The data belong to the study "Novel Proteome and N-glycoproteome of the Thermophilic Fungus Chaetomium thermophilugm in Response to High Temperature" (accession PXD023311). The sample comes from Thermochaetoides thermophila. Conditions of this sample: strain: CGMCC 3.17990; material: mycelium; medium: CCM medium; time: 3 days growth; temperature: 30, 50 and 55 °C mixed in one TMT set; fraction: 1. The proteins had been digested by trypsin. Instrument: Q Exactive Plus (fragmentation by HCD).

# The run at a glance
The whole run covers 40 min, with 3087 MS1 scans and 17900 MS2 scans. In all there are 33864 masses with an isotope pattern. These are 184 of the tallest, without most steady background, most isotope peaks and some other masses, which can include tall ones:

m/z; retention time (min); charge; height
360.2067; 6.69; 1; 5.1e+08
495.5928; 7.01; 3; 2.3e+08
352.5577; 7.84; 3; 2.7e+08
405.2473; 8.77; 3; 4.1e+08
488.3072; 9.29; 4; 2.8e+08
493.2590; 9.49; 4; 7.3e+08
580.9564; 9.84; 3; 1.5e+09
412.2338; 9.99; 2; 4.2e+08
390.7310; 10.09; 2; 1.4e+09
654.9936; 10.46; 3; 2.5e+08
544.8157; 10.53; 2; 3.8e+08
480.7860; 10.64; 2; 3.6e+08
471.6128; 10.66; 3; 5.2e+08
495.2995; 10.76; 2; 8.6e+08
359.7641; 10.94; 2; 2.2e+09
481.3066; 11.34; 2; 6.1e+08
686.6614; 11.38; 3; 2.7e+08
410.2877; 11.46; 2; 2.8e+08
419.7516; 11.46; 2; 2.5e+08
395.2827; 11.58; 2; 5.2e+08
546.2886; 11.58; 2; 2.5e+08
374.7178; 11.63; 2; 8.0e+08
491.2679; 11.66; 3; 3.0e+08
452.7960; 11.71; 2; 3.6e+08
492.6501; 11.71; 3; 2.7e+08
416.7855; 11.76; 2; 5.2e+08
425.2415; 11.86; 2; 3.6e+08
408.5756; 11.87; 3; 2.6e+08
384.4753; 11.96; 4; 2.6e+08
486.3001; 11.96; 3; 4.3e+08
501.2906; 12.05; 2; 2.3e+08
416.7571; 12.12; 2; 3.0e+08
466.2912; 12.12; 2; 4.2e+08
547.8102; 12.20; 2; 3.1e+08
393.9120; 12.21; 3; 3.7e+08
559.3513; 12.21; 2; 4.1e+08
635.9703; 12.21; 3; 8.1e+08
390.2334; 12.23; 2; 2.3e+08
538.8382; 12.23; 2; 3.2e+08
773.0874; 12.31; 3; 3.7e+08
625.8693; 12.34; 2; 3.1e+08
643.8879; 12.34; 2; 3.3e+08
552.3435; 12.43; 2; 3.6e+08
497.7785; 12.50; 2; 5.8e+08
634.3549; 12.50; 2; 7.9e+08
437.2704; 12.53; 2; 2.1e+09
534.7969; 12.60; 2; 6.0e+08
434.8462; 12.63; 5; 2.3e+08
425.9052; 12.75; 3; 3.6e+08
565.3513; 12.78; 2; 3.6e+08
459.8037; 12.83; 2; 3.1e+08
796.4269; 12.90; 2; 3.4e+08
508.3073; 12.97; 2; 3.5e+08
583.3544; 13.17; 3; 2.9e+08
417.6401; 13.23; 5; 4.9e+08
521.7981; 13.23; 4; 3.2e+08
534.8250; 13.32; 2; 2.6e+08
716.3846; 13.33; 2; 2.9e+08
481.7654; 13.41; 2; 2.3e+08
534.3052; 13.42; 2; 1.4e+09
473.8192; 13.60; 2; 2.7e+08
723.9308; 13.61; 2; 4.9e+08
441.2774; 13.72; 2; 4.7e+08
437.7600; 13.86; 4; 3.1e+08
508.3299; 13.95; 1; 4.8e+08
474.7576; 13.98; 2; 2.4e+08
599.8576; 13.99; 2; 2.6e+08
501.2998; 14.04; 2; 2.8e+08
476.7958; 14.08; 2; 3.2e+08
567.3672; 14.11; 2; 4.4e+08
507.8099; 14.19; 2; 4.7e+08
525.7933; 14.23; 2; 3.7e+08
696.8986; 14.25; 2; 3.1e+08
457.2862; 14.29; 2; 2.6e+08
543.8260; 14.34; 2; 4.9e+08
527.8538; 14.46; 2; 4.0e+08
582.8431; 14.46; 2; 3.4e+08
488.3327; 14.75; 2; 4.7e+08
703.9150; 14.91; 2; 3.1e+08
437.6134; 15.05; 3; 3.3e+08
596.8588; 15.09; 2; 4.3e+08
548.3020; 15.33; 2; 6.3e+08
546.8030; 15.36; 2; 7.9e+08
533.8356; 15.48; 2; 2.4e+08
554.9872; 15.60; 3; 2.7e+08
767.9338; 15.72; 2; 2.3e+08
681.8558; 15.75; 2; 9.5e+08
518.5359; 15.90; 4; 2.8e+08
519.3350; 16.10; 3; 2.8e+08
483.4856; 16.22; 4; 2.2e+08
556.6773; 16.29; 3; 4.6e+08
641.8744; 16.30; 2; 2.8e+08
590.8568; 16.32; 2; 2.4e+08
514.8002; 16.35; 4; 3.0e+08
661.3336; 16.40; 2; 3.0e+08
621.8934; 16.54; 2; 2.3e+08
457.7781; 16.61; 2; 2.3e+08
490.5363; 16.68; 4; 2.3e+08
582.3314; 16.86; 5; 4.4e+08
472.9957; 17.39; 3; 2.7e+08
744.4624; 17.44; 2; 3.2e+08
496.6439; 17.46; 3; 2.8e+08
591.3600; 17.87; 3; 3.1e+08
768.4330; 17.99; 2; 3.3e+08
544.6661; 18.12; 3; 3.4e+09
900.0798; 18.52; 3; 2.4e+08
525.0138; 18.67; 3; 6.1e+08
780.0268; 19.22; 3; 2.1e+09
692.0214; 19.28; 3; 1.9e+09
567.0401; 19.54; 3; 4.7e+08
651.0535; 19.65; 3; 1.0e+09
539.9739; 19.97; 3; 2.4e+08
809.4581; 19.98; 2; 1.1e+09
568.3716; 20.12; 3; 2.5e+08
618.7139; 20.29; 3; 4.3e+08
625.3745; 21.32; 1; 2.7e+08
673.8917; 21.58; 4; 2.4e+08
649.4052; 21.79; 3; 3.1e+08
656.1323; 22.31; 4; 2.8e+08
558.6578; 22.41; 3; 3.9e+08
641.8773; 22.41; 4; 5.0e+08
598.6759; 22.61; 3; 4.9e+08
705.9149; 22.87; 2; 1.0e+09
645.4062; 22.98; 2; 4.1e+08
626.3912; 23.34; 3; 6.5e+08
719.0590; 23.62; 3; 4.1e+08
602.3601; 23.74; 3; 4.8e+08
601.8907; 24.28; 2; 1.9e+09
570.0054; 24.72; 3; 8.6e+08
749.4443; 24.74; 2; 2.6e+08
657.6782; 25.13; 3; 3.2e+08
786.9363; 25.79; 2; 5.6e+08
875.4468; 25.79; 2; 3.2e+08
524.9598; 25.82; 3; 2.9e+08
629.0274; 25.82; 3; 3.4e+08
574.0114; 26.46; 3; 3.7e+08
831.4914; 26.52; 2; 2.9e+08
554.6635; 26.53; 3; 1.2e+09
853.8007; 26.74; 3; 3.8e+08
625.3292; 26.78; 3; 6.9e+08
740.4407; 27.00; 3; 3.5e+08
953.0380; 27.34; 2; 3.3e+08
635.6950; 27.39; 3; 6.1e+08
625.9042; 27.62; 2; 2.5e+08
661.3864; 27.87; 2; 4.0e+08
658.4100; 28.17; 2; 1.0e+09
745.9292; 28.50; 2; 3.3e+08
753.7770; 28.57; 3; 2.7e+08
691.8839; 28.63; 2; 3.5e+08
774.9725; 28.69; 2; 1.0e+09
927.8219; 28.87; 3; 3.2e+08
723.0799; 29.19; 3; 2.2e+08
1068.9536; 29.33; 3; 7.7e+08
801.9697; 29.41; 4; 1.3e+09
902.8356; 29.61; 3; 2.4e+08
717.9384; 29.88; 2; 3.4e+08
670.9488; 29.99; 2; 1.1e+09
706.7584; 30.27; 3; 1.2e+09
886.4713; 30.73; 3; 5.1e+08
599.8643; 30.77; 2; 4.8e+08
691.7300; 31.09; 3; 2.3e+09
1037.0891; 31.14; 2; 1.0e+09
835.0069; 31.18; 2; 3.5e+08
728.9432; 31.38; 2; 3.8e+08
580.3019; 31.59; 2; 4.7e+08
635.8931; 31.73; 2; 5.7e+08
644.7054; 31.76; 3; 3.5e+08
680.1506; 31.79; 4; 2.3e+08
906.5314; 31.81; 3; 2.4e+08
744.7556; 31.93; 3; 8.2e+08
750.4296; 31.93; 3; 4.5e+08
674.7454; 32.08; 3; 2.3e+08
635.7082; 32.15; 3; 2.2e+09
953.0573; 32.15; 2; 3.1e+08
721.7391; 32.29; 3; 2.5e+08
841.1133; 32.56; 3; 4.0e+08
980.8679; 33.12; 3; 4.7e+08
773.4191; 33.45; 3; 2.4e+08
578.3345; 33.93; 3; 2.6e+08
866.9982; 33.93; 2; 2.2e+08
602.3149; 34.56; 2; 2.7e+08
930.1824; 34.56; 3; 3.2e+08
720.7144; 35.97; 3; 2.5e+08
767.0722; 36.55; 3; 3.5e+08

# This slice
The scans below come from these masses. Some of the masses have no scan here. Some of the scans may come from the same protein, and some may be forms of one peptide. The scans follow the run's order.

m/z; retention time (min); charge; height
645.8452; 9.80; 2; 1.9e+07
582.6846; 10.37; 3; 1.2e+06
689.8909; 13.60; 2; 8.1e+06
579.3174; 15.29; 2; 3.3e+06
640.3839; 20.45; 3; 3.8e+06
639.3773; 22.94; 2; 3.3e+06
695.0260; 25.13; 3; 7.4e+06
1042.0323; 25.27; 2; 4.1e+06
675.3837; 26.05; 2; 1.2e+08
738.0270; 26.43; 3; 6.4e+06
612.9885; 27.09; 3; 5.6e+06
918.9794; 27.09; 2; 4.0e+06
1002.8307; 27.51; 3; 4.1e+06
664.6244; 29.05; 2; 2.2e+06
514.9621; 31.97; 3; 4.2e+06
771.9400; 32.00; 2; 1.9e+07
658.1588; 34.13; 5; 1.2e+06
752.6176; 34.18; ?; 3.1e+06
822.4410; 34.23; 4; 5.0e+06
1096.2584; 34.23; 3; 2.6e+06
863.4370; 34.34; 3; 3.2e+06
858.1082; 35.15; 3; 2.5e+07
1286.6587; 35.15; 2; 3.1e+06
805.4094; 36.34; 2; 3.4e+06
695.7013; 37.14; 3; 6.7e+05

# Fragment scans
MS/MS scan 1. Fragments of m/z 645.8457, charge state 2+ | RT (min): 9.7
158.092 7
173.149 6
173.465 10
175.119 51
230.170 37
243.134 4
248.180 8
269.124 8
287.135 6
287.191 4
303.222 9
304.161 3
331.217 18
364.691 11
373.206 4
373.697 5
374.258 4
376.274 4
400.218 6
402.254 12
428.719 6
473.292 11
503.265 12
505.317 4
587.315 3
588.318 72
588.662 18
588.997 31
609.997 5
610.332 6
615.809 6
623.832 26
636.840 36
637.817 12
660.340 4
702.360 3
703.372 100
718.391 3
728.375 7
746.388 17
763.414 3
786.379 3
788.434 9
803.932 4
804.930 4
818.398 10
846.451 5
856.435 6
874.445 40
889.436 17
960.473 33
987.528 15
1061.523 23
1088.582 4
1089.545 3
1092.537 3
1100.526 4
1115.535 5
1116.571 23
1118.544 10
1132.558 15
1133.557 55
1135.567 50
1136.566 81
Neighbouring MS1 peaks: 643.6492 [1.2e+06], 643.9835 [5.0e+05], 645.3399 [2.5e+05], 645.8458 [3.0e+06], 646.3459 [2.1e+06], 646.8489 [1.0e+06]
Top hit: (tmt)-TAADGTQLER
ID confidence: near certain
From: Elongation factor 2 (CTHT_0033570, G0S5T7, Chaetomium thermophilum)
Annotated peaks:
175.12,y1
304.16,y2
703.37,y6
818.40,y7
889.44,y8
960.47,y9
331.22,b1
402.25,b2
473.29,b3
588.32,b4
746.39,b6
874.45,b7
987.53,b8
1116.57,b9
158.09,y1-NH3
287.14,y2-NH3
400.22,y3-NH3
728.38,b6-H2O
856.44,b7-H2O
303.22,a1
374.26,a2
718.39,a6
846.45,a7
1088.58,a9
636.84,prec-H2O^2
243.13,internal-LE
230.17,intact tag

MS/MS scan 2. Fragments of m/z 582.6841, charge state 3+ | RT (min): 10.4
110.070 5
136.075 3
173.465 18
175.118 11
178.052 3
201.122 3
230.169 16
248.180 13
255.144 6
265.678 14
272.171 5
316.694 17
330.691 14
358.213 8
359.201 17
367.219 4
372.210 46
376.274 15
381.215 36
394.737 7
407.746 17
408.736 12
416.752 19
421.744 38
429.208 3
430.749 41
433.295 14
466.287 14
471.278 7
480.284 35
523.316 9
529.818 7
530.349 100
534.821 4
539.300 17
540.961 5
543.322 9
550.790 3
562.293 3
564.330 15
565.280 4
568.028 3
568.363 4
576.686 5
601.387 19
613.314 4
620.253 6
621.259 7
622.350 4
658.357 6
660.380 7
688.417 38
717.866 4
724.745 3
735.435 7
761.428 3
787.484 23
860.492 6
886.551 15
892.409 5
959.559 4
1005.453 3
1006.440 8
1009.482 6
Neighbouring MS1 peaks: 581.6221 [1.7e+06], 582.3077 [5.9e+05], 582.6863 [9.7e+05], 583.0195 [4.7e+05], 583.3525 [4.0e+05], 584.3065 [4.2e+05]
Top hit: (tmt)-VHGHTVVVSAPGK(tmt)
ID confidence: near certain
From: Phosphomevalonate kinase (CTHT_0031080, G0S485, Chaetomium thermophilum)
Annotated peaks:
376.27,y1
433.30,y2
530.35,y3
265.68,y3^2
601.39,y4
688.42,y5
787.48,y6
886.55,y7
523.32,b3
660.38,b4
330.69,b4^2
761.43,b5
381.22,b5^2
860.49,b6
430.75,b6^2
959.56,b7
480.28,b7^2
529.82,b8^2
372.21,b5-H2O^2
421.74,b6-H2O^2
471.28,b7-H2O^2
564.33,b9-H2O^2
576.69,prec-H2O^3
201.12,internal-TV
110.07,imm(H)
230.17,intact tag

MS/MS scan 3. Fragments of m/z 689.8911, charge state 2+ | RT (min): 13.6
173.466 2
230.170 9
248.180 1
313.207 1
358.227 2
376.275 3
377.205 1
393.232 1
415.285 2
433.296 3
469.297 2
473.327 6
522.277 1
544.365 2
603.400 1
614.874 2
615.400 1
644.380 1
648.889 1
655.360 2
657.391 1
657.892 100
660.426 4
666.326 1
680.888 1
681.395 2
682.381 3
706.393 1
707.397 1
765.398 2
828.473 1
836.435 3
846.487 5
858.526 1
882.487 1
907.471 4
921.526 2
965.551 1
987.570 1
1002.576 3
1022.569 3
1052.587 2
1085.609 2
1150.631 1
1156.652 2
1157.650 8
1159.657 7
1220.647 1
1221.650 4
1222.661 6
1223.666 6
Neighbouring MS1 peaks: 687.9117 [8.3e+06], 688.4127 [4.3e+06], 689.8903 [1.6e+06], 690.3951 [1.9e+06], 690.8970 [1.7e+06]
Top hit: (tmt)-M(ox)GVGEGGIGK(tmt)
ID confidence: very likely
From: Maintenance of telomere capping protein 1 (CTHT_0074470, G0SI47, Chaetomium thermophilum)
Annotated peaks:
376.28,y1
433.30,y2
603.40,y4
660.43,y5
846.49,y7
1002.58,y9
377.21,b1
415.29,y2-H2O
828.47,y7-H2O
469.30,b3-CH4SO
655.36,b5-CH4SO
882.49,b8-CH4SO
657.89,prec-CH4SO^2
680.89,prec-H2O^2
230.17,intact tag
Likely co-fragmented peptide: (tmt)-YESGVAAPK(tmt), 2+, precursor 690.40. Ions: y2 473.33, b2 522.28, y3 544.37, y4 615.40, b4 666.33, b5 765.40, b6 836.44, y7 858.53, b7 907.47, y8 987.57

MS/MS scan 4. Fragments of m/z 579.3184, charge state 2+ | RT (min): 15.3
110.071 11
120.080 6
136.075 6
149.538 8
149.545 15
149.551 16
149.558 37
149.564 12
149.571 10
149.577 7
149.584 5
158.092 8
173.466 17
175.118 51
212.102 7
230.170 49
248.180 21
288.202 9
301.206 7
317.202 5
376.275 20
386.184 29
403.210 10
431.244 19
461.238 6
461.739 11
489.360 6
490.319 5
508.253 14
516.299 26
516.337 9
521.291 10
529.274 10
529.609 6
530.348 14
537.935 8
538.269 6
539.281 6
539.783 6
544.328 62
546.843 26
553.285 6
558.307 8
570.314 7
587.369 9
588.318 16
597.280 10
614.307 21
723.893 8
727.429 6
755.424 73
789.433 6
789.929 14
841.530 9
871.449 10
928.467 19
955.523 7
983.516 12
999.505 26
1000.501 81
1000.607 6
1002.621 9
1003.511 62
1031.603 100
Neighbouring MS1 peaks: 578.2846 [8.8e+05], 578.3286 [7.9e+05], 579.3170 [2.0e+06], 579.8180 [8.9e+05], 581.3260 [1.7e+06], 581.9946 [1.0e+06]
Top hit: (tmt)-GGSIPNPMR
ID confidence: near certain
From: RNA helicase (CTHT_0054430, G0SBQ7, Chaetomium thermophilum)
Annotated peaks:
175.12,y1
403.21,y3
614.31,y5
871.45,y8
431.24,b3
544.33,b4
755.42,b6
983.52,b8
158.09,y1-NH3
386.18,y3-NH3
597.28,y5-NH3
516.34,a4
727.43,a6
955.52,a8
570.31,prec-H2O^2
230.17,intact tag

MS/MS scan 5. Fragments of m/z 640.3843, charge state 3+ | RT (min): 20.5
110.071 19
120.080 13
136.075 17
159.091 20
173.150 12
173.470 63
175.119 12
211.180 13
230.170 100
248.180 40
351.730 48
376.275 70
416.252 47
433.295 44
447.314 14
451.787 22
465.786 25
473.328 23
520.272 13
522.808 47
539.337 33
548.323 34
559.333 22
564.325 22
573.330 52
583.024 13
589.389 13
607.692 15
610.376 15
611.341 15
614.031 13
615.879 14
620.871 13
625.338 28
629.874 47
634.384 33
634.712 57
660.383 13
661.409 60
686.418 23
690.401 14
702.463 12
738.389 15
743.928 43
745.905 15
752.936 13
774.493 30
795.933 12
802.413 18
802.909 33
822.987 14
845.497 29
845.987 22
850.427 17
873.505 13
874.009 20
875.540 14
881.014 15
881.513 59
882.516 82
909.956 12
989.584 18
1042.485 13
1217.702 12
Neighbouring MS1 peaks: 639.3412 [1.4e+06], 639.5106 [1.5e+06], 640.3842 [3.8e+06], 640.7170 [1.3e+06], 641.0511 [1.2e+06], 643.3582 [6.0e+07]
Top hit: (tmt)-K(tmt)DEVNTLLD(cam)K(tmt)
ID confidence: very likely
From: Elongation factor 2 (CTHT_0033570, G0S5T7, Chaetomium thermophilum)
Annotated peaks:
376.28,y1
548.32,y2
661.41,y3
774.49,y4
875.54,y5
989.58,y6
1217.70,y8
702.46,b2
351.73,b2^2
416.25,b3^2
465.79,b4^2
522.81,b5^2
573.33,b6^2
629.87,b7^2
686.42,b8^2
564.33,b6-H2O^2
620.87,b7-H2O^2
634.38,prec-H2O^3
634.71,prec-NH3^3
230.17,intact tag

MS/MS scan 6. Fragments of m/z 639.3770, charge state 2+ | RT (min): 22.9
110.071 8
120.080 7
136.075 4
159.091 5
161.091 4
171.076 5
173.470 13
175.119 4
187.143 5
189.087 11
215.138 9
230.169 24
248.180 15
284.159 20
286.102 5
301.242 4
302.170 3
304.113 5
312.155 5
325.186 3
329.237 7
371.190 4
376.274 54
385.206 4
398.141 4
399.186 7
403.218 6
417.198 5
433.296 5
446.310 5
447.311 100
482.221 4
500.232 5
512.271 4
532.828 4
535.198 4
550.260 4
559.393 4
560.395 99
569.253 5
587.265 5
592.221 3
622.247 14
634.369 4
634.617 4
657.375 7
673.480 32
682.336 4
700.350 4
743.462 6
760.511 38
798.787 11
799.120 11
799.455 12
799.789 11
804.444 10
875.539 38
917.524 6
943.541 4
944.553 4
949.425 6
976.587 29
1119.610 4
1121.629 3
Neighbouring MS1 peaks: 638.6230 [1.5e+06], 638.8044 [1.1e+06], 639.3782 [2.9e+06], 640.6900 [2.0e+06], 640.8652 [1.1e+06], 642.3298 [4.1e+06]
Top hit: STLTDSLLAK(tmt)
ID confidence: near certain
From: Elongation factor 2 (CTHT_0033570, G0S5T7, Chaetomium thermophilum)
Annotated peaks:
376.27,y1
447.31,y2
560.40,y3
673.48,y4
760.51,y5
875.54,y6
976.59,y7
189.09,b2
302.17,b3
403.22,b4
171.08,b2-H2O
284.16,b3-H2O
385.21,b4-H2O
500.23,b5-H2O
587.27,b6-H2O
700.35,b7-H2O
161.09,a2
187.14,internal-TL-CO
215.14,internal-TL
286.10,internal-TDS-H2O
304.11,internal-TDS
417.20,internal-LTDS
230.17,intact tag

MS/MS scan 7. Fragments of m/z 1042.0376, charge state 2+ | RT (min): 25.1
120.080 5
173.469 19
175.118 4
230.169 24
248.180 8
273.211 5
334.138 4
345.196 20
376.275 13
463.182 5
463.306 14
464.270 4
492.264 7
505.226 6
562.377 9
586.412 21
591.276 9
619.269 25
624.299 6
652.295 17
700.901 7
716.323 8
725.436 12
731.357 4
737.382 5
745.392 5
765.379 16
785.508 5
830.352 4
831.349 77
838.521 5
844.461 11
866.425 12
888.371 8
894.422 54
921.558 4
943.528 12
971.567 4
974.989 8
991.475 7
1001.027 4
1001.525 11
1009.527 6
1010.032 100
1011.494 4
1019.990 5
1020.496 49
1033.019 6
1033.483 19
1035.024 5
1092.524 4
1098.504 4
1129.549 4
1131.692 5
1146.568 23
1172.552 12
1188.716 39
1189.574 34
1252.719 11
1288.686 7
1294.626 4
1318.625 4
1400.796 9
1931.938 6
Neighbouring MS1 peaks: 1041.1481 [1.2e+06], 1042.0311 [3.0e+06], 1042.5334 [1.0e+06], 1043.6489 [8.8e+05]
Top hit: (tmt)-DC(cam)NPN(deam)GPLM(ox)LYVSK(tmt)
ID confidence: very likely
From: Elongation factor 2 (CTHT_0033570, G0S5T7, Chaetomium thermophilum)
Annotated peaks:
376.28,y1
463.31,y2
562.38,y3
725.44,y4
838.52,y5
1252.72,y9
345.20,b1
505.23,b2
619.27,b3
716.32,b4
831.35,b5
888.37,b6
1098.50,b8
921.56,y6-CH4SO
1131.69,y8-CH4SO
1188.72,y9-CH4SO
1400.80,y11-CH4SO
1294.63,b10-CH4SO
591.28,a3
1010.03,prec-CH4SO^2
1033.02,prec-H2O^2
230.17,intact tag

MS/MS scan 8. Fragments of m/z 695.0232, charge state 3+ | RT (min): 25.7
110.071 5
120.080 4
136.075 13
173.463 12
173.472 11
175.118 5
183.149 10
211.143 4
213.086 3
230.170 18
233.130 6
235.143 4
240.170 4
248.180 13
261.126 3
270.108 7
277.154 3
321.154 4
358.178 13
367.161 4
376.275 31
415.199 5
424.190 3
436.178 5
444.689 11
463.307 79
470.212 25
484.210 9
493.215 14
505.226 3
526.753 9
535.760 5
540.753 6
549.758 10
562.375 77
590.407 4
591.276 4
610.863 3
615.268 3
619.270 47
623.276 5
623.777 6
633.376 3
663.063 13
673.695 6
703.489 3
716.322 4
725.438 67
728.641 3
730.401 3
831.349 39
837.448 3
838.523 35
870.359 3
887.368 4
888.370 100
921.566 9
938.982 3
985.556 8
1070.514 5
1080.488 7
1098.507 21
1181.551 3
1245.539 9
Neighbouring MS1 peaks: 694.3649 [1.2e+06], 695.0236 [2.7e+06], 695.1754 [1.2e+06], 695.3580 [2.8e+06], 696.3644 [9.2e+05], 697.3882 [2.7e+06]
Same neutral mass as scan 7, in a different charge state. Recurring here: that scan's b5, b6, b8, y1, y2, y3, y4 and y5.
Top hit: (tmt)-DC(cam)NPN(deam)GPLM(ox)LYVSK(tmt)
ID confidence: near certain
From: Elongation factor 2 (CTHT_0033570, G0S5T7, Chaetomium thermophilum)
Annotated peaks:
376.28,y1
463.31,y2
562.38,y3
725.44,y4
838.52,y5
985.56,y6
505.23,b2
619.27,b3
716.32,b4
831.35,b5
888.37,b6
1098.51,b8
1245.54,b9
870.36,b6-H2O
1080.49,b8-H2O
1181.55,b9-CH4SO
591.28,a3
1070.51,a8
673.70,prec-CH4SO^3
183.15,internal-PL-CO
211.14,internal-PL
213.09,internal-PN(deam)
233.13,internal-LM(ox)-CO
261.13,internal-LM(ox)
270.11,internal-PN(deam)G
277.15,internal-LY
358.18,internal-PLM(ox)
367.16,internal-PN(deam)GP
415.20,internal-GPLM(ox)
424.19,internal-M(ox)LY
136.08,imm(Y)
230.17,intact tag

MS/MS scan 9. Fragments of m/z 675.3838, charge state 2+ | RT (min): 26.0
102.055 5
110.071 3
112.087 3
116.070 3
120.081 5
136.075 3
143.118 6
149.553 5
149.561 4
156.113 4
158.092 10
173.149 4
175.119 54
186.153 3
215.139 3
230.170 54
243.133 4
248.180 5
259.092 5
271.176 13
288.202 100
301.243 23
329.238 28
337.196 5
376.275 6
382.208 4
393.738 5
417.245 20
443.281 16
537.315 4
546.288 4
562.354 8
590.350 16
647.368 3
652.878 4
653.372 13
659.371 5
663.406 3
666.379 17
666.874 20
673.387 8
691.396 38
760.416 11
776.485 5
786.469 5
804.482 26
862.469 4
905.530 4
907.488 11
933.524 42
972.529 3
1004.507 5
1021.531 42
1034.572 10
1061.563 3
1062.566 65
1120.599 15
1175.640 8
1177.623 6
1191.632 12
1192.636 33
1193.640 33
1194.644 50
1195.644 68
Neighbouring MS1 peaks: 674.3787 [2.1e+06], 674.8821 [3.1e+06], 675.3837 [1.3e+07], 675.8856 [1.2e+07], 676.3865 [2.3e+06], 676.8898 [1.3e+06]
Top hit: (tmt)-VNFTIEEIR
ID confidence: near certain
From: Elongation factor 2 (CTHT_0033570, G0S5T7, Chaetomium thermophilum)
Annotated peaks:
175.12,y1
288.20,y2
417.25,y3
546.29,y4
659.37,y5
760.42,y6
907.49,y7
1021.53,y8
329.24,b1
443.28,b2
590.35,b3
691.40,b4
804.48,b5
933.52,b6
1062.57,b7
1175.64,b8
158.09,y1-NH3
271.18,y2-NH3
1004.51,y8-NH3
673.39,b4-H2O
786.47,b5-H2O
301.24,a1
562.35,a3
663.41,a4
776.49,a5
905.53,a6
1034.57,a7
666.38,prec-H2O^2
666.87,prec-NH3^2
215.14,internal-TI
243.13,internal-IE
259.09,internal-EE
102.06,imm(E)
112.09,imm(R-NH3)
120.08,imm(F)
230.17,intact tag

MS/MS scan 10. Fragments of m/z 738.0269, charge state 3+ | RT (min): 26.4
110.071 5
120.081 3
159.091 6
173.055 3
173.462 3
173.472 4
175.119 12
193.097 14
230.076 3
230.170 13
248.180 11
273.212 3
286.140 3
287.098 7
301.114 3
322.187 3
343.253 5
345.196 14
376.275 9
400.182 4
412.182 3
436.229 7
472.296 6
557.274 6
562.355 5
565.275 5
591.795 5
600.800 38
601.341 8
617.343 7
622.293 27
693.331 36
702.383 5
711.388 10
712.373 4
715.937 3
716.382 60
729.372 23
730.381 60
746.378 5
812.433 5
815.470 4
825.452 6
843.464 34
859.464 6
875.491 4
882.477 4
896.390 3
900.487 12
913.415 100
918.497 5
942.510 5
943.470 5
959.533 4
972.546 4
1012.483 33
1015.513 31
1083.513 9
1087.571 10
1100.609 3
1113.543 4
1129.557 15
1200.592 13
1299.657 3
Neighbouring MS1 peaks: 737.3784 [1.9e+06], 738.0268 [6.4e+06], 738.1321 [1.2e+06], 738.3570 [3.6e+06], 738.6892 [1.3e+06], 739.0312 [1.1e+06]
Top hit: no peptide assigned

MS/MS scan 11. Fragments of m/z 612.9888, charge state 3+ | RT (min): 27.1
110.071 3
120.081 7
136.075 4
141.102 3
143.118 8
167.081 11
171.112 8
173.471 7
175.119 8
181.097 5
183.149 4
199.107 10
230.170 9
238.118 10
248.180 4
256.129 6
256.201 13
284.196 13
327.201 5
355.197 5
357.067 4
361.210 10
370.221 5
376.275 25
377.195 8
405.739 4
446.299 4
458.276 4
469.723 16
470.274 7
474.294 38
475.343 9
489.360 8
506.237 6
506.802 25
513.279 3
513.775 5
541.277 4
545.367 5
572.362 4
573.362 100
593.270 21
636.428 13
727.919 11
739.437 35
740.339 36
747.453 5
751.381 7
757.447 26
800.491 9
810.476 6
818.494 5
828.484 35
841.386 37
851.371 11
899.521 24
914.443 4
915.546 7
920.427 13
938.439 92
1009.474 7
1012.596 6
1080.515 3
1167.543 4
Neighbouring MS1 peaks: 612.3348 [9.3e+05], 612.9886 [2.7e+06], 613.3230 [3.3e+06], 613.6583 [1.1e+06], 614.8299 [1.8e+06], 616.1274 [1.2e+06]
Top hit: (tmt)-MIVPSAAPTFSEAMR
ID confidence: near certain
From: Enolase (CTHT_0067300, G0SGR6, Chaetomium thermophilum)
Annotated peaks:
175.12,y1
377.20,y3
506.24,y4
593.27,y5
740.34,y6
841.39,y7
938.44,y8
469.72,y8^2
1009.47,y9
1080.52,y10
1167.54,y11
361.21,b1
474.29,b2
573.36,b3
757.45,b5
828.48,b6
899.52,b7
920.43,y8-H2O
739.44,b5-H2O
810.48,b6-H2O
446.30,a2
545.37,a3
800.49,a6
171.11,internal-PT-CO
181.10,internal-PT-H2O
199.11,internal-PT
238.12,internal-PSA-H2O
256.13,internal-PSA
355.20,internal-VPSA
120.08,imm(F)
230.17,intact tag

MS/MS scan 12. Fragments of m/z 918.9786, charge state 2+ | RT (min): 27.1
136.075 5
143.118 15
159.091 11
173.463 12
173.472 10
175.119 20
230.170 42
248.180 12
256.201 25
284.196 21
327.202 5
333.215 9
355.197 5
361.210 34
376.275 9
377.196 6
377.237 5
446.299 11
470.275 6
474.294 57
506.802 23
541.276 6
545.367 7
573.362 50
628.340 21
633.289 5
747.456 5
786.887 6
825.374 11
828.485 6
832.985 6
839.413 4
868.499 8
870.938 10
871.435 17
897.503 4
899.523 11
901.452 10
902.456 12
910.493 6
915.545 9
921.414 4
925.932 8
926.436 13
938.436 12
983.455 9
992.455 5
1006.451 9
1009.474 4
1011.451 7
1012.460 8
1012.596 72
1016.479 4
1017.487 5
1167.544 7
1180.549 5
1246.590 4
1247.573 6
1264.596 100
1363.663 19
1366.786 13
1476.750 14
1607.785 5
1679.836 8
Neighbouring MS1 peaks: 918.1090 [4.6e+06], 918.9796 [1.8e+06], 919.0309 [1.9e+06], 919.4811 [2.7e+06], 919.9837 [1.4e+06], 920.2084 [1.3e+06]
The same neutral mass as scan 11, at another charge and at about the same time. The peaks in common include scan 11's b3, b6, b7, y1, y3, y8, y9 and y11.
Top hit: (tmt)-MIVPSAAPTFSEAMR
ID confidence: near certain
From: Enolase (CTHT_0067300, G0SGR6, Chaetomium thermophilum)
Annotated peaks:
175.12,y1
377.20,y3
938.44,y8
1009.47,y9
1167.54,y11
1264.60,y12
1363.66,y13
1476.75,y14
361.21,b1
474.29,b2
573.36,b3
828.49,b6
899.52,b7
921.41,y8-NH3
992.46,y9-NH3
1246.59,y12-H2O
1247.57,y12-NH3
333.22,a1
446.30,a2
545.37,a3
355.20,internal-VPSA
633.29,internal-PTFSEA
230.17,intact tag

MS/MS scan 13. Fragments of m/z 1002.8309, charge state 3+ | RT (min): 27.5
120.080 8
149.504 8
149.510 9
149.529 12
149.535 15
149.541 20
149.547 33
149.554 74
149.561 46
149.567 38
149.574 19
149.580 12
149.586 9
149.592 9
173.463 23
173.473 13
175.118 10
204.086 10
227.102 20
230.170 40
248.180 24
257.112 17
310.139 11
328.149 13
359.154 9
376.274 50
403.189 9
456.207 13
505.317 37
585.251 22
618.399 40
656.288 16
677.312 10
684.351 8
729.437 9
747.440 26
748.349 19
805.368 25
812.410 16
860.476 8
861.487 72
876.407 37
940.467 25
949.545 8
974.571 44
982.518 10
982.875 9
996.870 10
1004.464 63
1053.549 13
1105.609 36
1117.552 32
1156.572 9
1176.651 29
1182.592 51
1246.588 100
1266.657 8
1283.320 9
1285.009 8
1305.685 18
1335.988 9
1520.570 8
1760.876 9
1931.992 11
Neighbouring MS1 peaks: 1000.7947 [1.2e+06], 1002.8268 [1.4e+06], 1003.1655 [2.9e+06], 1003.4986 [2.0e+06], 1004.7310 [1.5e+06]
Top hit: (tmt)-M(ox)GNEAGAQIEPETQEAMLNELEK(tmt)
ID confidence: near certain
From: Phosphomevalonate kinase (CTHT_0031080, G0S485, Chaetomium thermophilum)
Annotated peaks:
376.27,y1
505.32,y2
618.40,y3
747.44,y4
861.49,y5
974.57,y6
1105.61,y7
1176.65,y8
1305.69,y9
1760.88,y13
677.31,b4
748.35,b5
805.37,b6
876.41,b7
1004.46,b8
1117.55,b9
1246.59,b10
729.44,y4-H2O
1156.57,y19-H2O^2
684.35,b5-CH4SO
812.41,b7-CH4SO
940.47,b8-CH4SO
1053.55,b9-CH4SO
1182.59,b10-CH4SO
227.10,internal-EP
310.14,internal-PET-H2O
328.15,internal-PET
359.15,internal-ETQ
456.21,internal-PETQ
585.25,internal-PETQE
656.29,internal-PETQEA
230.17,intact tag

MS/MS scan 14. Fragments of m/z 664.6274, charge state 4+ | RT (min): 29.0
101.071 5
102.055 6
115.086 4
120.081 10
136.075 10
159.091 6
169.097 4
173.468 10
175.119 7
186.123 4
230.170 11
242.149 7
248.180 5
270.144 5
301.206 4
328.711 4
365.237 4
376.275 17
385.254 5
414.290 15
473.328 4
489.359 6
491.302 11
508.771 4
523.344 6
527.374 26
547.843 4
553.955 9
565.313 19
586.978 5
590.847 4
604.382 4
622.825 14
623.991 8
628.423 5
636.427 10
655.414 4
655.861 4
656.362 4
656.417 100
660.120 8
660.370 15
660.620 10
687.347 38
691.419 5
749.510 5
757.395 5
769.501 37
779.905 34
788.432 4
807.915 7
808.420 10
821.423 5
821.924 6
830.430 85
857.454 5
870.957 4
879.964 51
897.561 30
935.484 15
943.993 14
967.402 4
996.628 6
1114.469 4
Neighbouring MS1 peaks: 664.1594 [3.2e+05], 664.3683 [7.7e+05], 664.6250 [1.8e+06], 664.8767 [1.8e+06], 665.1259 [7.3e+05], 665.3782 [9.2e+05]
Top hit: (tmt)-ALLELQVTK(tmt)ED(cam)LYQSFSR
ID confidence: long shot
Runners-up: (tmt)-ALLELQVTK(tmt)E(cam)DLYQSFSR (long shot)
The fragments leave the site open.
From: Elongation factor 2 (CTHT_0033570, G0S5T7, Chaetomium thermophilum), if the peptide is right
Annotated peaks for the first candidate:
175.12,y1
779.91,y10^2
830.43,y11^2
553.96,y11^3
879.96,y12^2
586.98,y12^3
943.99,y13^2
301.21,b1
414.29,b2
527.37,b3
656.42,b4
769.50,b5
897.56,b6
996.63,b7
821.42,y11-H2O^2
821.92,y11-NH3^2
870.96,y12-H2O^2
935.48,y13-NH3^2
628.42,a4
660.12,prec-H2O^4
660.37,prec-NH3^4
242.15,internal-LQ
101.07,imm(Q)
102.06,imm(E)
120.08,imm(F)
136.08,imm(Y)
230.17,intact tag
660.62,prec-NH3^4 M+1

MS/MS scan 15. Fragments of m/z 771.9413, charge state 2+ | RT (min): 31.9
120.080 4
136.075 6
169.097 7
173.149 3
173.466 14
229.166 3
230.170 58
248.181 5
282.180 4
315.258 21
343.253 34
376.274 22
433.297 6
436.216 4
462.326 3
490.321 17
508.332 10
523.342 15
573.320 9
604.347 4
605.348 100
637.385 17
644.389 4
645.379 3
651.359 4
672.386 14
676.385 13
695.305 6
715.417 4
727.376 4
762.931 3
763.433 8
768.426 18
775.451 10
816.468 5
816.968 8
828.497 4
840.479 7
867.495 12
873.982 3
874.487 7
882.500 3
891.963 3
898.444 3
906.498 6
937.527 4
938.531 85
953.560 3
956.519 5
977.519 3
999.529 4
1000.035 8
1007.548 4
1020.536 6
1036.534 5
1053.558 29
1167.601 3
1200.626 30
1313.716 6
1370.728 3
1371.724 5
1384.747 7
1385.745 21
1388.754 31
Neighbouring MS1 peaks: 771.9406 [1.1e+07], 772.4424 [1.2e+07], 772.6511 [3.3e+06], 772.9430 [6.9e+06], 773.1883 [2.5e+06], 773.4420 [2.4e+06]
Top hit: (tmt)-IFN(deam)AVMNFK(tmt)
ID confidence: near certain
From: Elongation factor 2 (CTHT_0033570, G0S5T7, Chaetomium thermophilum)
Annotated peaks:
376.27,y1
523.34,y2
637.39,y3
768.43,y4
867.50,y5
938.53,y6
1053.56,y7
1200.63,y8
343.25,b1
490.32,b2
605.35,b3
676.39,b4
775.45,b5
906.50,b6
1020.54,b7
1167.60,b8
1036.53,y7-NH3
315.26,a1
462.33,a2
762.93,prec-H2O^2
763.43,prec-NH3^2
120.08,imm(F)
230.17,intact tag

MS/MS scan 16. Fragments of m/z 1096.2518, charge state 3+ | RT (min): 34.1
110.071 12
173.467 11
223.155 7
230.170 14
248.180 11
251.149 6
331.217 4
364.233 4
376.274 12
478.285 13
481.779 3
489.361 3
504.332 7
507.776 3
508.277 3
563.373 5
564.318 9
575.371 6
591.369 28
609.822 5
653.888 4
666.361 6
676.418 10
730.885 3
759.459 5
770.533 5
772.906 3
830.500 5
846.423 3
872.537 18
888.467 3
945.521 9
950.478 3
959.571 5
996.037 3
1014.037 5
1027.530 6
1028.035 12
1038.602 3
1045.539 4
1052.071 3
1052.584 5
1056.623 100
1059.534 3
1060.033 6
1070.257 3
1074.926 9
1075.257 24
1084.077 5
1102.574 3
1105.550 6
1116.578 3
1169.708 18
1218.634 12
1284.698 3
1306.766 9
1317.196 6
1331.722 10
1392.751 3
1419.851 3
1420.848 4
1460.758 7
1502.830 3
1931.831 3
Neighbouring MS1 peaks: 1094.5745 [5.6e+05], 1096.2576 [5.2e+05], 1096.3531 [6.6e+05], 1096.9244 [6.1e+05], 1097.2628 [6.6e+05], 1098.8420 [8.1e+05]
Top hit: (tmt)-TFLPAADC(cam)LLEM(ox)M(ox)ILHLPSPVTAQK(tmt)
ID confidence: very likely
From: Elongation factor 2 (CTHT_0033570, G0S5T7, Chaetomium thermophilum)
Annotated peaks:
376.27,y1
504.33,y2
575.37,y3
676.42,y4
872.54,y6
959.57,y7
1056.62,y8
1169.71,y9
1306.77,y10
653.89,y10^2
1419.85,y11
331.22,b1
478.29,b2
591.37,b3
759.46,b5
830.50,b6
945.52,b7
1105.55,b8
1218.63,b9
1331.72,b10
1460.76,b11
1059.53,b16^2
563.37,a3
1074.93,prec-CH4SO^3
223.16,internal-LH-CO
251.15,internal-LH
364.23,internal-ILH
110.07,imm(H)
230.17,intact tag
1060.03,b16^2 M+1
1075.26,prec-CH4SO^3 M+1
1420.85,y11 M+1

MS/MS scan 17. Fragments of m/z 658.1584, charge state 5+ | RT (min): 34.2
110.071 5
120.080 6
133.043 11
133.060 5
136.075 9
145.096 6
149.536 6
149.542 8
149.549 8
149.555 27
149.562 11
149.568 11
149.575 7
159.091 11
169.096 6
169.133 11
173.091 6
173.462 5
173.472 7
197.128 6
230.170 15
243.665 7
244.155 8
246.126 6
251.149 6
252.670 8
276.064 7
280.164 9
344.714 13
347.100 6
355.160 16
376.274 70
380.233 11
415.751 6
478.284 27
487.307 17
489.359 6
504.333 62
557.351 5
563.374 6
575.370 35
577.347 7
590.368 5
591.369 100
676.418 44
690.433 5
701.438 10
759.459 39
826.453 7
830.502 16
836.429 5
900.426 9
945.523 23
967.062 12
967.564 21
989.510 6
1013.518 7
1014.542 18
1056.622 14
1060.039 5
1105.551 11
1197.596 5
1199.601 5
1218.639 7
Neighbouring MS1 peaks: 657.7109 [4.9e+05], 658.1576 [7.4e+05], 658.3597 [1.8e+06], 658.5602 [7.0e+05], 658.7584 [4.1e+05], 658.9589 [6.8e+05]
The same neutral mass as scan 16, in a different charge state and at about the same time. The peaks in common include that scan's b7, b8, b9, y1, y2, y3, y4 and y8.
Top hit: (tmt)-TFLPAADC(cam)LLEM(ox)M(ox)ILHLPSPVTAQK(tmt)
ID confidence: near certain
From: Elongation factor 2 (CTHT_0033570, G0S5T7, Chaetomium thermophilum)
Annotated peaks:
376.27,y1
504.33,y2
252.67,y2^2
575.37,y3
676.42,y4
1056.62,y8
478.28,b2
591.37,b3
759.46,b5
830.50,b6
945.52,b7
1105.55,b8
1218.64,b9
487.31,y2-NH3
244.16,y2-NH3^2
563.37,a3
145.10,internal-TA-CO
169.10,internal-PA
169.13,internal-PV-CO
173.09,internal-TA
197.13,internal-PV
251.15,internal-LH
276.06,internal-DC(cam)
347.10,internal-ADC(cam)
355.16,internal-PAAD
110.07,imm(H)
120.08,imm(F)
133.04,imm(C(cam))
230.17,intact tag

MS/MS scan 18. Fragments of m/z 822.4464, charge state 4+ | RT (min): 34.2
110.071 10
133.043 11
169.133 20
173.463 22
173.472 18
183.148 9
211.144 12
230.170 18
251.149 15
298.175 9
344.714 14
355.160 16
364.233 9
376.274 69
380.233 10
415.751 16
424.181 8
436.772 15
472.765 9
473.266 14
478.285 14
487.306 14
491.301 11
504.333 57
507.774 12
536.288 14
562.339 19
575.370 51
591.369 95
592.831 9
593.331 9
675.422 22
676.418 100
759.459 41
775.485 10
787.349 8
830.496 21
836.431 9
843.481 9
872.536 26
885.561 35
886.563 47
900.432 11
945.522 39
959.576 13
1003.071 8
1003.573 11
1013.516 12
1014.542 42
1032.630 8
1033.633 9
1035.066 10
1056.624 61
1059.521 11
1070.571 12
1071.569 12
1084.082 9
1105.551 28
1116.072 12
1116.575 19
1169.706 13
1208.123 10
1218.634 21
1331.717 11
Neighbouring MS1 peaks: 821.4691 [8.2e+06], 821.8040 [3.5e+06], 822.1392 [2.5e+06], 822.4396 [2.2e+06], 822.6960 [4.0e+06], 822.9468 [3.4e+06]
Same neutral mass as scan 17, at another charge and at about the same time. The peaks in common include that scan's b7, b8, b9, y1, y2, y3, y4 and y8.
Top hit: (tmt)-TFLPAADC(cam)LLEM(ox)M(ox)ILHLPSPVTAQK(tmt)
ID confidence: near certain
From: Elongation factor 2 (CTHT_0033570, G0S5T7, Chaetomium thermophilum)
Annotated peaks:
376.27,y1
504.33,y2
575.37,y3
676.42,y4
775.49,y5
872.54,y6
436.77,y6^2
959.58,y7
1056.62,y8
1169.71,y9
1035.07,y16^2
478.29,b2
591.37,b3
759.46,b5
830.50,b6
945.52,b7
1105.55,b8
1218.63,b9
1331.72,b10
1116.07,b17^2
1208.12,b19^2
487.31,y2-NH3
1003.07,y16-CH4SO^2
183.15,internal-LP-CO
211.14,internal-LP
251.15,internal-LH
298.18,internal-LPS
355.16,internal-PAAD
364.23,internal-ILH
110.07,imm(H)
133.04,imm(C(cam))
230.17,intact tag
1003.57,y16-CH4SO^2 M+1
1116.58,b17^2 M+1

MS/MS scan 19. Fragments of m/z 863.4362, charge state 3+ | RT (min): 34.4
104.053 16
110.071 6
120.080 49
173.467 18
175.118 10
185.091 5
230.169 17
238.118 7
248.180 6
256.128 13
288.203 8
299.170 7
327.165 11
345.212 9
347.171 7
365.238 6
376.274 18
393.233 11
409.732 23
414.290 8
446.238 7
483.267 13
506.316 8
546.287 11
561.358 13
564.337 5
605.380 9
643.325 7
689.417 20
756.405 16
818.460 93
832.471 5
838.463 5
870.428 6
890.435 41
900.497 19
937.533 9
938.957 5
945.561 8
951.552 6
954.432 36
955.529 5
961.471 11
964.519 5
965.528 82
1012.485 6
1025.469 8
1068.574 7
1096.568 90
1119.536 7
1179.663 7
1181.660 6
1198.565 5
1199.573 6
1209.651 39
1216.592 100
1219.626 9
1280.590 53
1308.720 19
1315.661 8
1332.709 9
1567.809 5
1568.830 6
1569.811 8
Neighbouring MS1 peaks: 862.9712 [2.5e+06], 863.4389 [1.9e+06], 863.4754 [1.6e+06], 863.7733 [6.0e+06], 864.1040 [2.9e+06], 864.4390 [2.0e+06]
Top hit: (tmt)-LAFQEFMIVPSAAPTFSEAM(ox)R
ID confidence: near certain
From: Enolase (CTHT_0067300, G0SGR6, Chaetomium thermophilum)
Annotated peaks:
175.12,y1
954.43,y8
1025.47,y9
1280.59,y12
414.29,b2
561.36,b3
689.42,b4
818.46,b5
965.53,b6
1096.57,b7
1209.65,b8
1308.72,b9
890.44,y8-CH4SO
961.47,y9-CH4SO
1119.54,y11-CH4SO
1216.59,y12-CH4SO
1315.66,y13-CH4SO
937.53,a6
1068.57,a7
1181.66,a8
185.09,internal-PS
238.12,internal-PSA-H2O
256.13,internal-PSA
327.17,internal-PSAA
347.17,internal-AFQ
104.05,imm(M)
120.08,imm(F)
230.17,intact tag

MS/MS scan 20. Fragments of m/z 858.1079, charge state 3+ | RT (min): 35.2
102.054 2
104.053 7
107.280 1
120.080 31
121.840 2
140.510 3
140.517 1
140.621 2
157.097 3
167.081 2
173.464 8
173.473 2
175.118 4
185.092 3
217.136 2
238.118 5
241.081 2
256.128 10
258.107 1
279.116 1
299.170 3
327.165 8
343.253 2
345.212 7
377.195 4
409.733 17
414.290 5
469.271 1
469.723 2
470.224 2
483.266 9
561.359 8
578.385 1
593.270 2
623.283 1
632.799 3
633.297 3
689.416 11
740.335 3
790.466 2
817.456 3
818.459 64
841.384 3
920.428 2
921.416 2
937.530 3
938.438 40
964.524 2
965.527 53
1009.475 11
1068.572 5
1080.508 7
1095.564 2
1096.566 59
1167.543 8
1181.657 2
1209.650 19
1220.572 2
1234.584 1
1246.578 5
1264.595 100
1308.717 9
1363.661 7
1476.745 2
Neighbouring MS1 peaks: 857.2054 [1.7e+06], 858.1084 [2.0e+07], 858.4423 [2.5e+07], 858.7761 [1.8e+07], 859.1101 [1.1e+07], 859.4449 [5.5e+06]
Relative to scan 19, the neutral mass is about 15.98 Da lighter. Shared peaks include scan 19's b3, b4, b5, b6, b7, b8, b9 and y1. Shifted by that mass: scan 19's y8 to 938.44, y9 to 1009.48, y12 to 1264.60.
Top hit: (tmt)-LAFQEFMIVPSAAPTFSEAMR
ID confidence: near certain
From: Enolase (CTHT_0067300, G0SGR6, Chaetomium thermophilum)
Annotated peaks:
175.12,y1
377.20,y3
593.27,y5
740.34,y6
841.38,y7
938.44,y8
469.72,y8^2
1009.48,y9
1080.51,y10
1167.54,y11
1264.60,y12
632.80,y12^2
1363.66,y13
1476.75,y14
343.25,b1
414.29,b2
561.36,b3
689.42,b4
818.46,b5
965.53,b6
1096.57,b7
1209.65,b8
1308.72,b9
920.43,y8-H2O
921.42,y8-NH3
1246.58,y12-H2O
790.47,a5
937.53,a6
1068.57,a7
1181.66,a8
157.10,internal-PS-CO
167.08,internal-PS-H2O
185.09,internal-PS
238.12,internal-PSA-H2O
256.13,internal-PSA
258.11,internal-QE
279.12,internal-FM
327.17,internal-PSAA
102.05,imm(E)
104.05,imm(M)
120.08,imm(F)
470.22,y8^2 M+1
633.30,y12^2 M+1

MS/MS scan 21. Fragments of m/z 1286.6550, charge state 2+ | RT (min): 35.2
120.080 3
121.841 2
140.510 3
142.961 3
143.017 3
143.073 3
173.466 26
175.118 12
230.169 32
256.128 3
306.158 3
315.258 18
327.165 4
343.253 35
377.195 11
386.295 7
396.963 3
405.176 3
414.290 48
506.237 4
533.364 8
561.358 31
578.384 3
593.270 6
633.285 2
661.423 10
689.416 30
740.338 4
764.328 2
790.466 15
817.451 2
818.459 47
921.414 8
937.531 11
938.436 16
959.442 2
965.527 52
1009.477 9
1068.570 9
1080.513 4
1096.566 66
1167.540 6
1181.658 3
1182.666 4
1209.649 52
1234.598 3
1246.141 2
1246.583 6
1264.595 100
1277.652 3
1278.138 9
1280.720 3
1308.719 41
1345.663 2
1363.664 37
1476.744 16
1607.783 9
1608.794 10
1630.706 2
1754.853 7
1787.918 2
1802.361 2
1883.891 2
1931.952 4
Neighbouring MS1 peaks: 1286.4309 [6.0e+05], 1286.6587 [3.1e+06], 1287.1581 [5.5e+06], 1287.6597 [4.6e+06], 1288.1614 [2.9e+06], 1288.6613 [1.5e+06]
Same neutral mass as scan 20, in a different charge state and at about the same time. Recurring here: scan 20's y6, y8, y9, y10, y11, y12, y13 and y14.
Top hit: (tmt)-LAFQEFMIVPSAAPTFSEAMR
ID confidence: near certain
From: Enolase (CTHT_0067300, G0SGR6, Chaetomium thermophilum)
Annotated peaks:
175.12,y1
306.16,y2
377.20,y3
506.24,y4
593.27,y5
740.34,y6
938.44,y8
1009.48,y9
1080.51,y10
1167.54,y11
1264.60,y12
1363.66,y13
1476.74,y14
1607.78,y15
1754.85,y16
1883.89,y17
343.25,b1
414.29,b2
561.36,b3
689.42,b4
818.46,b5
965.53,b6
1096.57,b7
1209.65,b8
1308.72,b9
921.41,y8-NH3
1246.58,y12-H2O
1345.66,y13-H2O
315.26,a1
386.30,a2
533.36,a3
661.42,a4
790.47,a5
937.53,a6
1068.57,a7
1181.66,a8
1280.72,a9
1277.65,prec-H2O^2
1278.14,prec-NH3^2
256.13,internal-PSA
327.17,internal-PSAA
405.18,internal-FQE
633.29,internal-PTFSEA
120.08,imm(F)
230.17,intact tag
1182.67,a8 M+1
1608.79,y15 M+1

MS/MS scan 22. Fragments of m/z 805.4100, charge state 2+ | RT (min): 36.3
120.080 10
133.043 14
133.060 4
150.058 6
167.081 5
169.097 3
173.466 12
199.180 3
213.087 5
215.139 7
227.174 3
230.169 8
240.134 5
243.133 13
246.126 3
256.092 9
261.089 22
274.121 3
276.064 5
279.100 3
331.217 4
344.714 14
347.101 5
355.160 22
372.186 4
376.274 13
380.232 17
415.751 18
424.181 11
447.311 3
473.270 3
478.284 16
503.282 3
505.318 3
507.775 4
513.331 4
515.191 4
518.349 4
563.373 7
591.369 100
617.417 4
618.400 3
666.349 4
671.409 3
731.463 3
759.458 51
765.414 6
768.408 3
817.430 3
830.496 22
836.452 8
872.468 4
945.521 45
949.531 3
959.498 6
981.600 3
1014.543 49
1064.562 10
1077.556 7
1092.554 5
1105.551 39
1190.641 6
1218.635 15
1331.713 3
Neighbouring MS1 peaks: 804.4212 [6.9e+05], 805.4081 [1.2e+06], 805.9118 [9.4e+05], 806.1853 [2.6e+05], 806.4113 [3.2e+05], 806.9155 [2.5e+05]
Relative to scan 16, the neutral mass is about 1676.93 Da lighter. Shared peaks include scan 16's b2, b3, b5, b6, b7, b8, b9 and b10.
Top hit: (tmt)-TFLPAADC(cam)LLEM
ID confidence: near certain
From: Elongation factor 2 (CTHT_0033570, G0S5T7, Chaetomium thermophilum)
Annotated peaks:
150.06,y1
279.10,y2
331.22,b1
478.28,b2
591.37,b3
759.46,b5
830.50,b6
945.52,b7
1105.55,b8
1218.64,b9
1331.71,b10
261.09,y2-H2O
563.37,a3
731.46,a5
1077.56,a8
1190.64,a9
169.10,internal-PA
199.18,internal-LL-CO
215.14,internal-LE-CO
227.17,internal-LL
240.13,internal-PAA
243.13,internal-LE
246.13,internal-C(cam)L-CO
274.12,internal-C(cam)L
276.06,internal-DC(cam)
347.10,internal-ADC(cam)
355.16,internal-PAAD
515.19,internal-PAADC(cam)
120.08,imm(F)
133.04,imm(C(cam))
230.17,intact tag

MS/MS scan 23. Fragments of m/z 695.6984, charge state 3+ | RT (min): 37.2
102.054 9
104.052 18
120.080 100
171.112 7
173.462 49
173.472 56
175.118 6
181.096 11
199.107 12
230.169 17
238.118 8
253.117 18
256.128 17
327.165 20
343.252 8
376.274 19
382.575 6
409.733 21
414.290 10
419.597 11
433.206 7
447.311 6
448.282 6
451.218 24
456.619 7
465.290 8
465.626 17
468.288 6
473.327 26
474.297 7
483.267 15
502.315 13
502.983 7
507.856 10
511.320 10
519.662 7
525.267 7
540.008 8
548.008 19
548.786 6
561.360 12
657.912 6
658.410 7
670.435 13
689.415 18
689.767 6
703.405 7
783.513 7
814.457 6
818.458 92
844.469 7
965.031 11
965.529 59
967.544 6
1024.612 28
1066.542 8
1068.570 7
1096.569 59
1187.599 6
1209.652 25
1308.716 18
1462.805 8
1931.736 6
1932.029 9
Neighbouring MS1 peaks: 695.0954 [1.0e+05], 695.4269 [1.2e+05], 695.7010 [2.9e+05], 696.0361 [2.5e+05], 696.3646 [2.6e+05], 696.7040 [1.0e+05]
Against scan 21, the neutral mass is about 487.22 Da lighter. Recurring here: scan 21's b2, b3, b4, b5, b6, b7, b8 and b9. Moved by the same mass: that scan's y6 to 253.12 (y2 here), y8 to 451.22 (y4 here).
Top hit: (tmt)-LAFQEFMIVPSAAPTFS
ID confidence: near certain
From: Enolase (CTHT_0067300, G0SGR6, Chaetomium thermophilum)
Annotated peaks:
253.12,y2
451.22,y4
343.25,b1
414.29,b2
561.36,b3
689.42,b4
818.46,b5
965.53,b6
1096.57,b7
1209.65,b8
1308.72,b9
433.21,y4-H2O
1068.57,a7
171.11,internal-PT-CO
181.10,internal-PT-H2O
199.11,internal-PT
238.12,internal-PSA-H2O
256.13,internal-PSA
327.17,internal-PSAA
525.27,internal-PSAAPT
102.05,imm(E)
104.05,imm(M)
120.08,imm(F)
230.17,intact tag

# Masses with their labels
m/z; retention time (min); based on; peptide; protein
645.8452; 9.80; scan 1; (tmt)-TAADGTQLER; Elongation factor 2 (G0S5T7)
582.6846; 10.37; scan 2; (tmt)-VHGHTVVVSAPGK(tmt); Phosphomevalonate kinase (G0S485)
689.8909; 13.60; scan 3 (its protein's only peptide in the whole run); (tmt)-M(ox)GVGEGGIGK(tmt); Maintenance of telomere capping protein 1 (G0SI47) (rests on one peptide)
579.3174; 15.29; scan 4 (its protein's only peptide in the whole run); (tmt)-GGSIPNPMR; RNA helicase (G0SBQ7) (rests on one peptide)
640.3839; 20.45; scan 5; (tmt)-K(tmt)DEVNTLLD(cam)K(tmt); Elongation factor 2 (G0S5T7)
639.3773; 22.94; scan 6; STLTDSLLAK(tmt); Elongation factor 2 (G0S5T7)
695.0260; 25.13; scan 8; (tmt)-DC(cam)NPN(deam)GPLM(ox)LYVSK(tmt); Elongation factor 2 (G0S5T7)
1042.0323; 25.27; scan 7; (tmt)-DC(cam)NPN(deam)GPLM(ox)LYVSK(tmt); Elongation factor 2 (G0S5T7)
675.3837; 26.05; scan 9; (tmt)-VNFTIEEIR; Elongation factor 2 (G0S5T7)
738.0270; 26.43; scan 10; not assigned; -
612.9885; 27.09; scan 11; (tmt)-MIVPSAAPTFSEAMR; Enolase (G0SGR6)
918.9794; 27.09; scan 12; (tmt)-MIVPSAAPTFSEAMR; Enolase (G0SGR6)
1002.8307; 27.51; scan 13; (tmt)-M(ox)GNEAGAQIEPETQEAMLNELEK(tmt); Phosphomevalonate kinase (G0S485)
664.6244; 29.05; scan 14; (tmt)-ALLELQVTK(tmt)ED(cam)LYQSFSR (only a guess); Elongation factor 2 (G0S5T7), if the peptide is right
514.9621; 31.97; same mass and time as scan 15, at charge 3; (tmt)-IFN(deam)AVMNFK(tmt); Elongation factor 2 (G0S5T7)
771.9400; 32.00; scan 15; (tmt)-IFN(deam)AVMNFK(tmt); Elongation factor 2 (G0S5T7)
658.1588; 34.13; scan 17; (tmt)-TFLPAADC(cam)LLEM(ox)M(ox)ILHLPSPVTAQK(tmt); Elongation factor 2 (G0S5T7)
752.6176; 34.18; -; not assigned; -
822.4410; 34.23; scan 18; (tmt)-TFLPAADC(cam)LLEM(ox)M(ox)ILHLPSPVTAQK(tmt); Elongation factor 2 (G0S5T7)
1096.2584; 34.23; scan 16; (tmt)-TFLPAADC(cam)LLEM(ox)M(ox)ILHLPSPVTAQK(tmt); Elongation factor 2 (G0S5T7)
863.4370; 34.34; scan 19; (tmt)-LAFQEFMIVPSAAPTFSEAM(ox)R; Enolase (G0SGR6)
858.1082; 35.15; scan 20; (tmt)-LAFQEFMIVPSAAPTFSEAMR; Enolase (G0SGR6)
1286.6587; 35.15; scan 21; (tmt)-LAFQEFMIVPSAAPTFSEAMR; Enolase (G0SGR6)
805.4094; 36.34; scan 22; (tmt)-TFLPAADC(cam)LLEM; Elongation factor 2 (G0S5T7)
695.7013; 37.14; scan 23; (tmt)-LAFQEFMIVPSAAPTFS; Enolase (G0SGR6)

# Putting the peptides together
- Scans 1, 5, 6, 7, 8, 9, 15, 16, 17, 18 and 22: 8 peptides of Elongation factor 2 (CTHT_0033570, G0S5T7, Chaetomium thermophilum). These scans cover residues 2-10, 33-42, 264-273, 286-304, 328-352 and 373-386 of its 845 residues. Scan 14 may belong here too.
- Scans 2 and 13: 2 peptides of Phosphomevalonate kinase (CTHT_0031080, G0S485, Chaetomium thermophilum). These scans cover residues 2-14 and 382-404 of its 479 residues.
- Scans 11, 12, 19, 20, 21 and 23: 3 peptides of Enolase (CTHT_0067300, G0SGR6, Chaetomium thermophilum). These scans cover residues 164-184 of its 438 residues.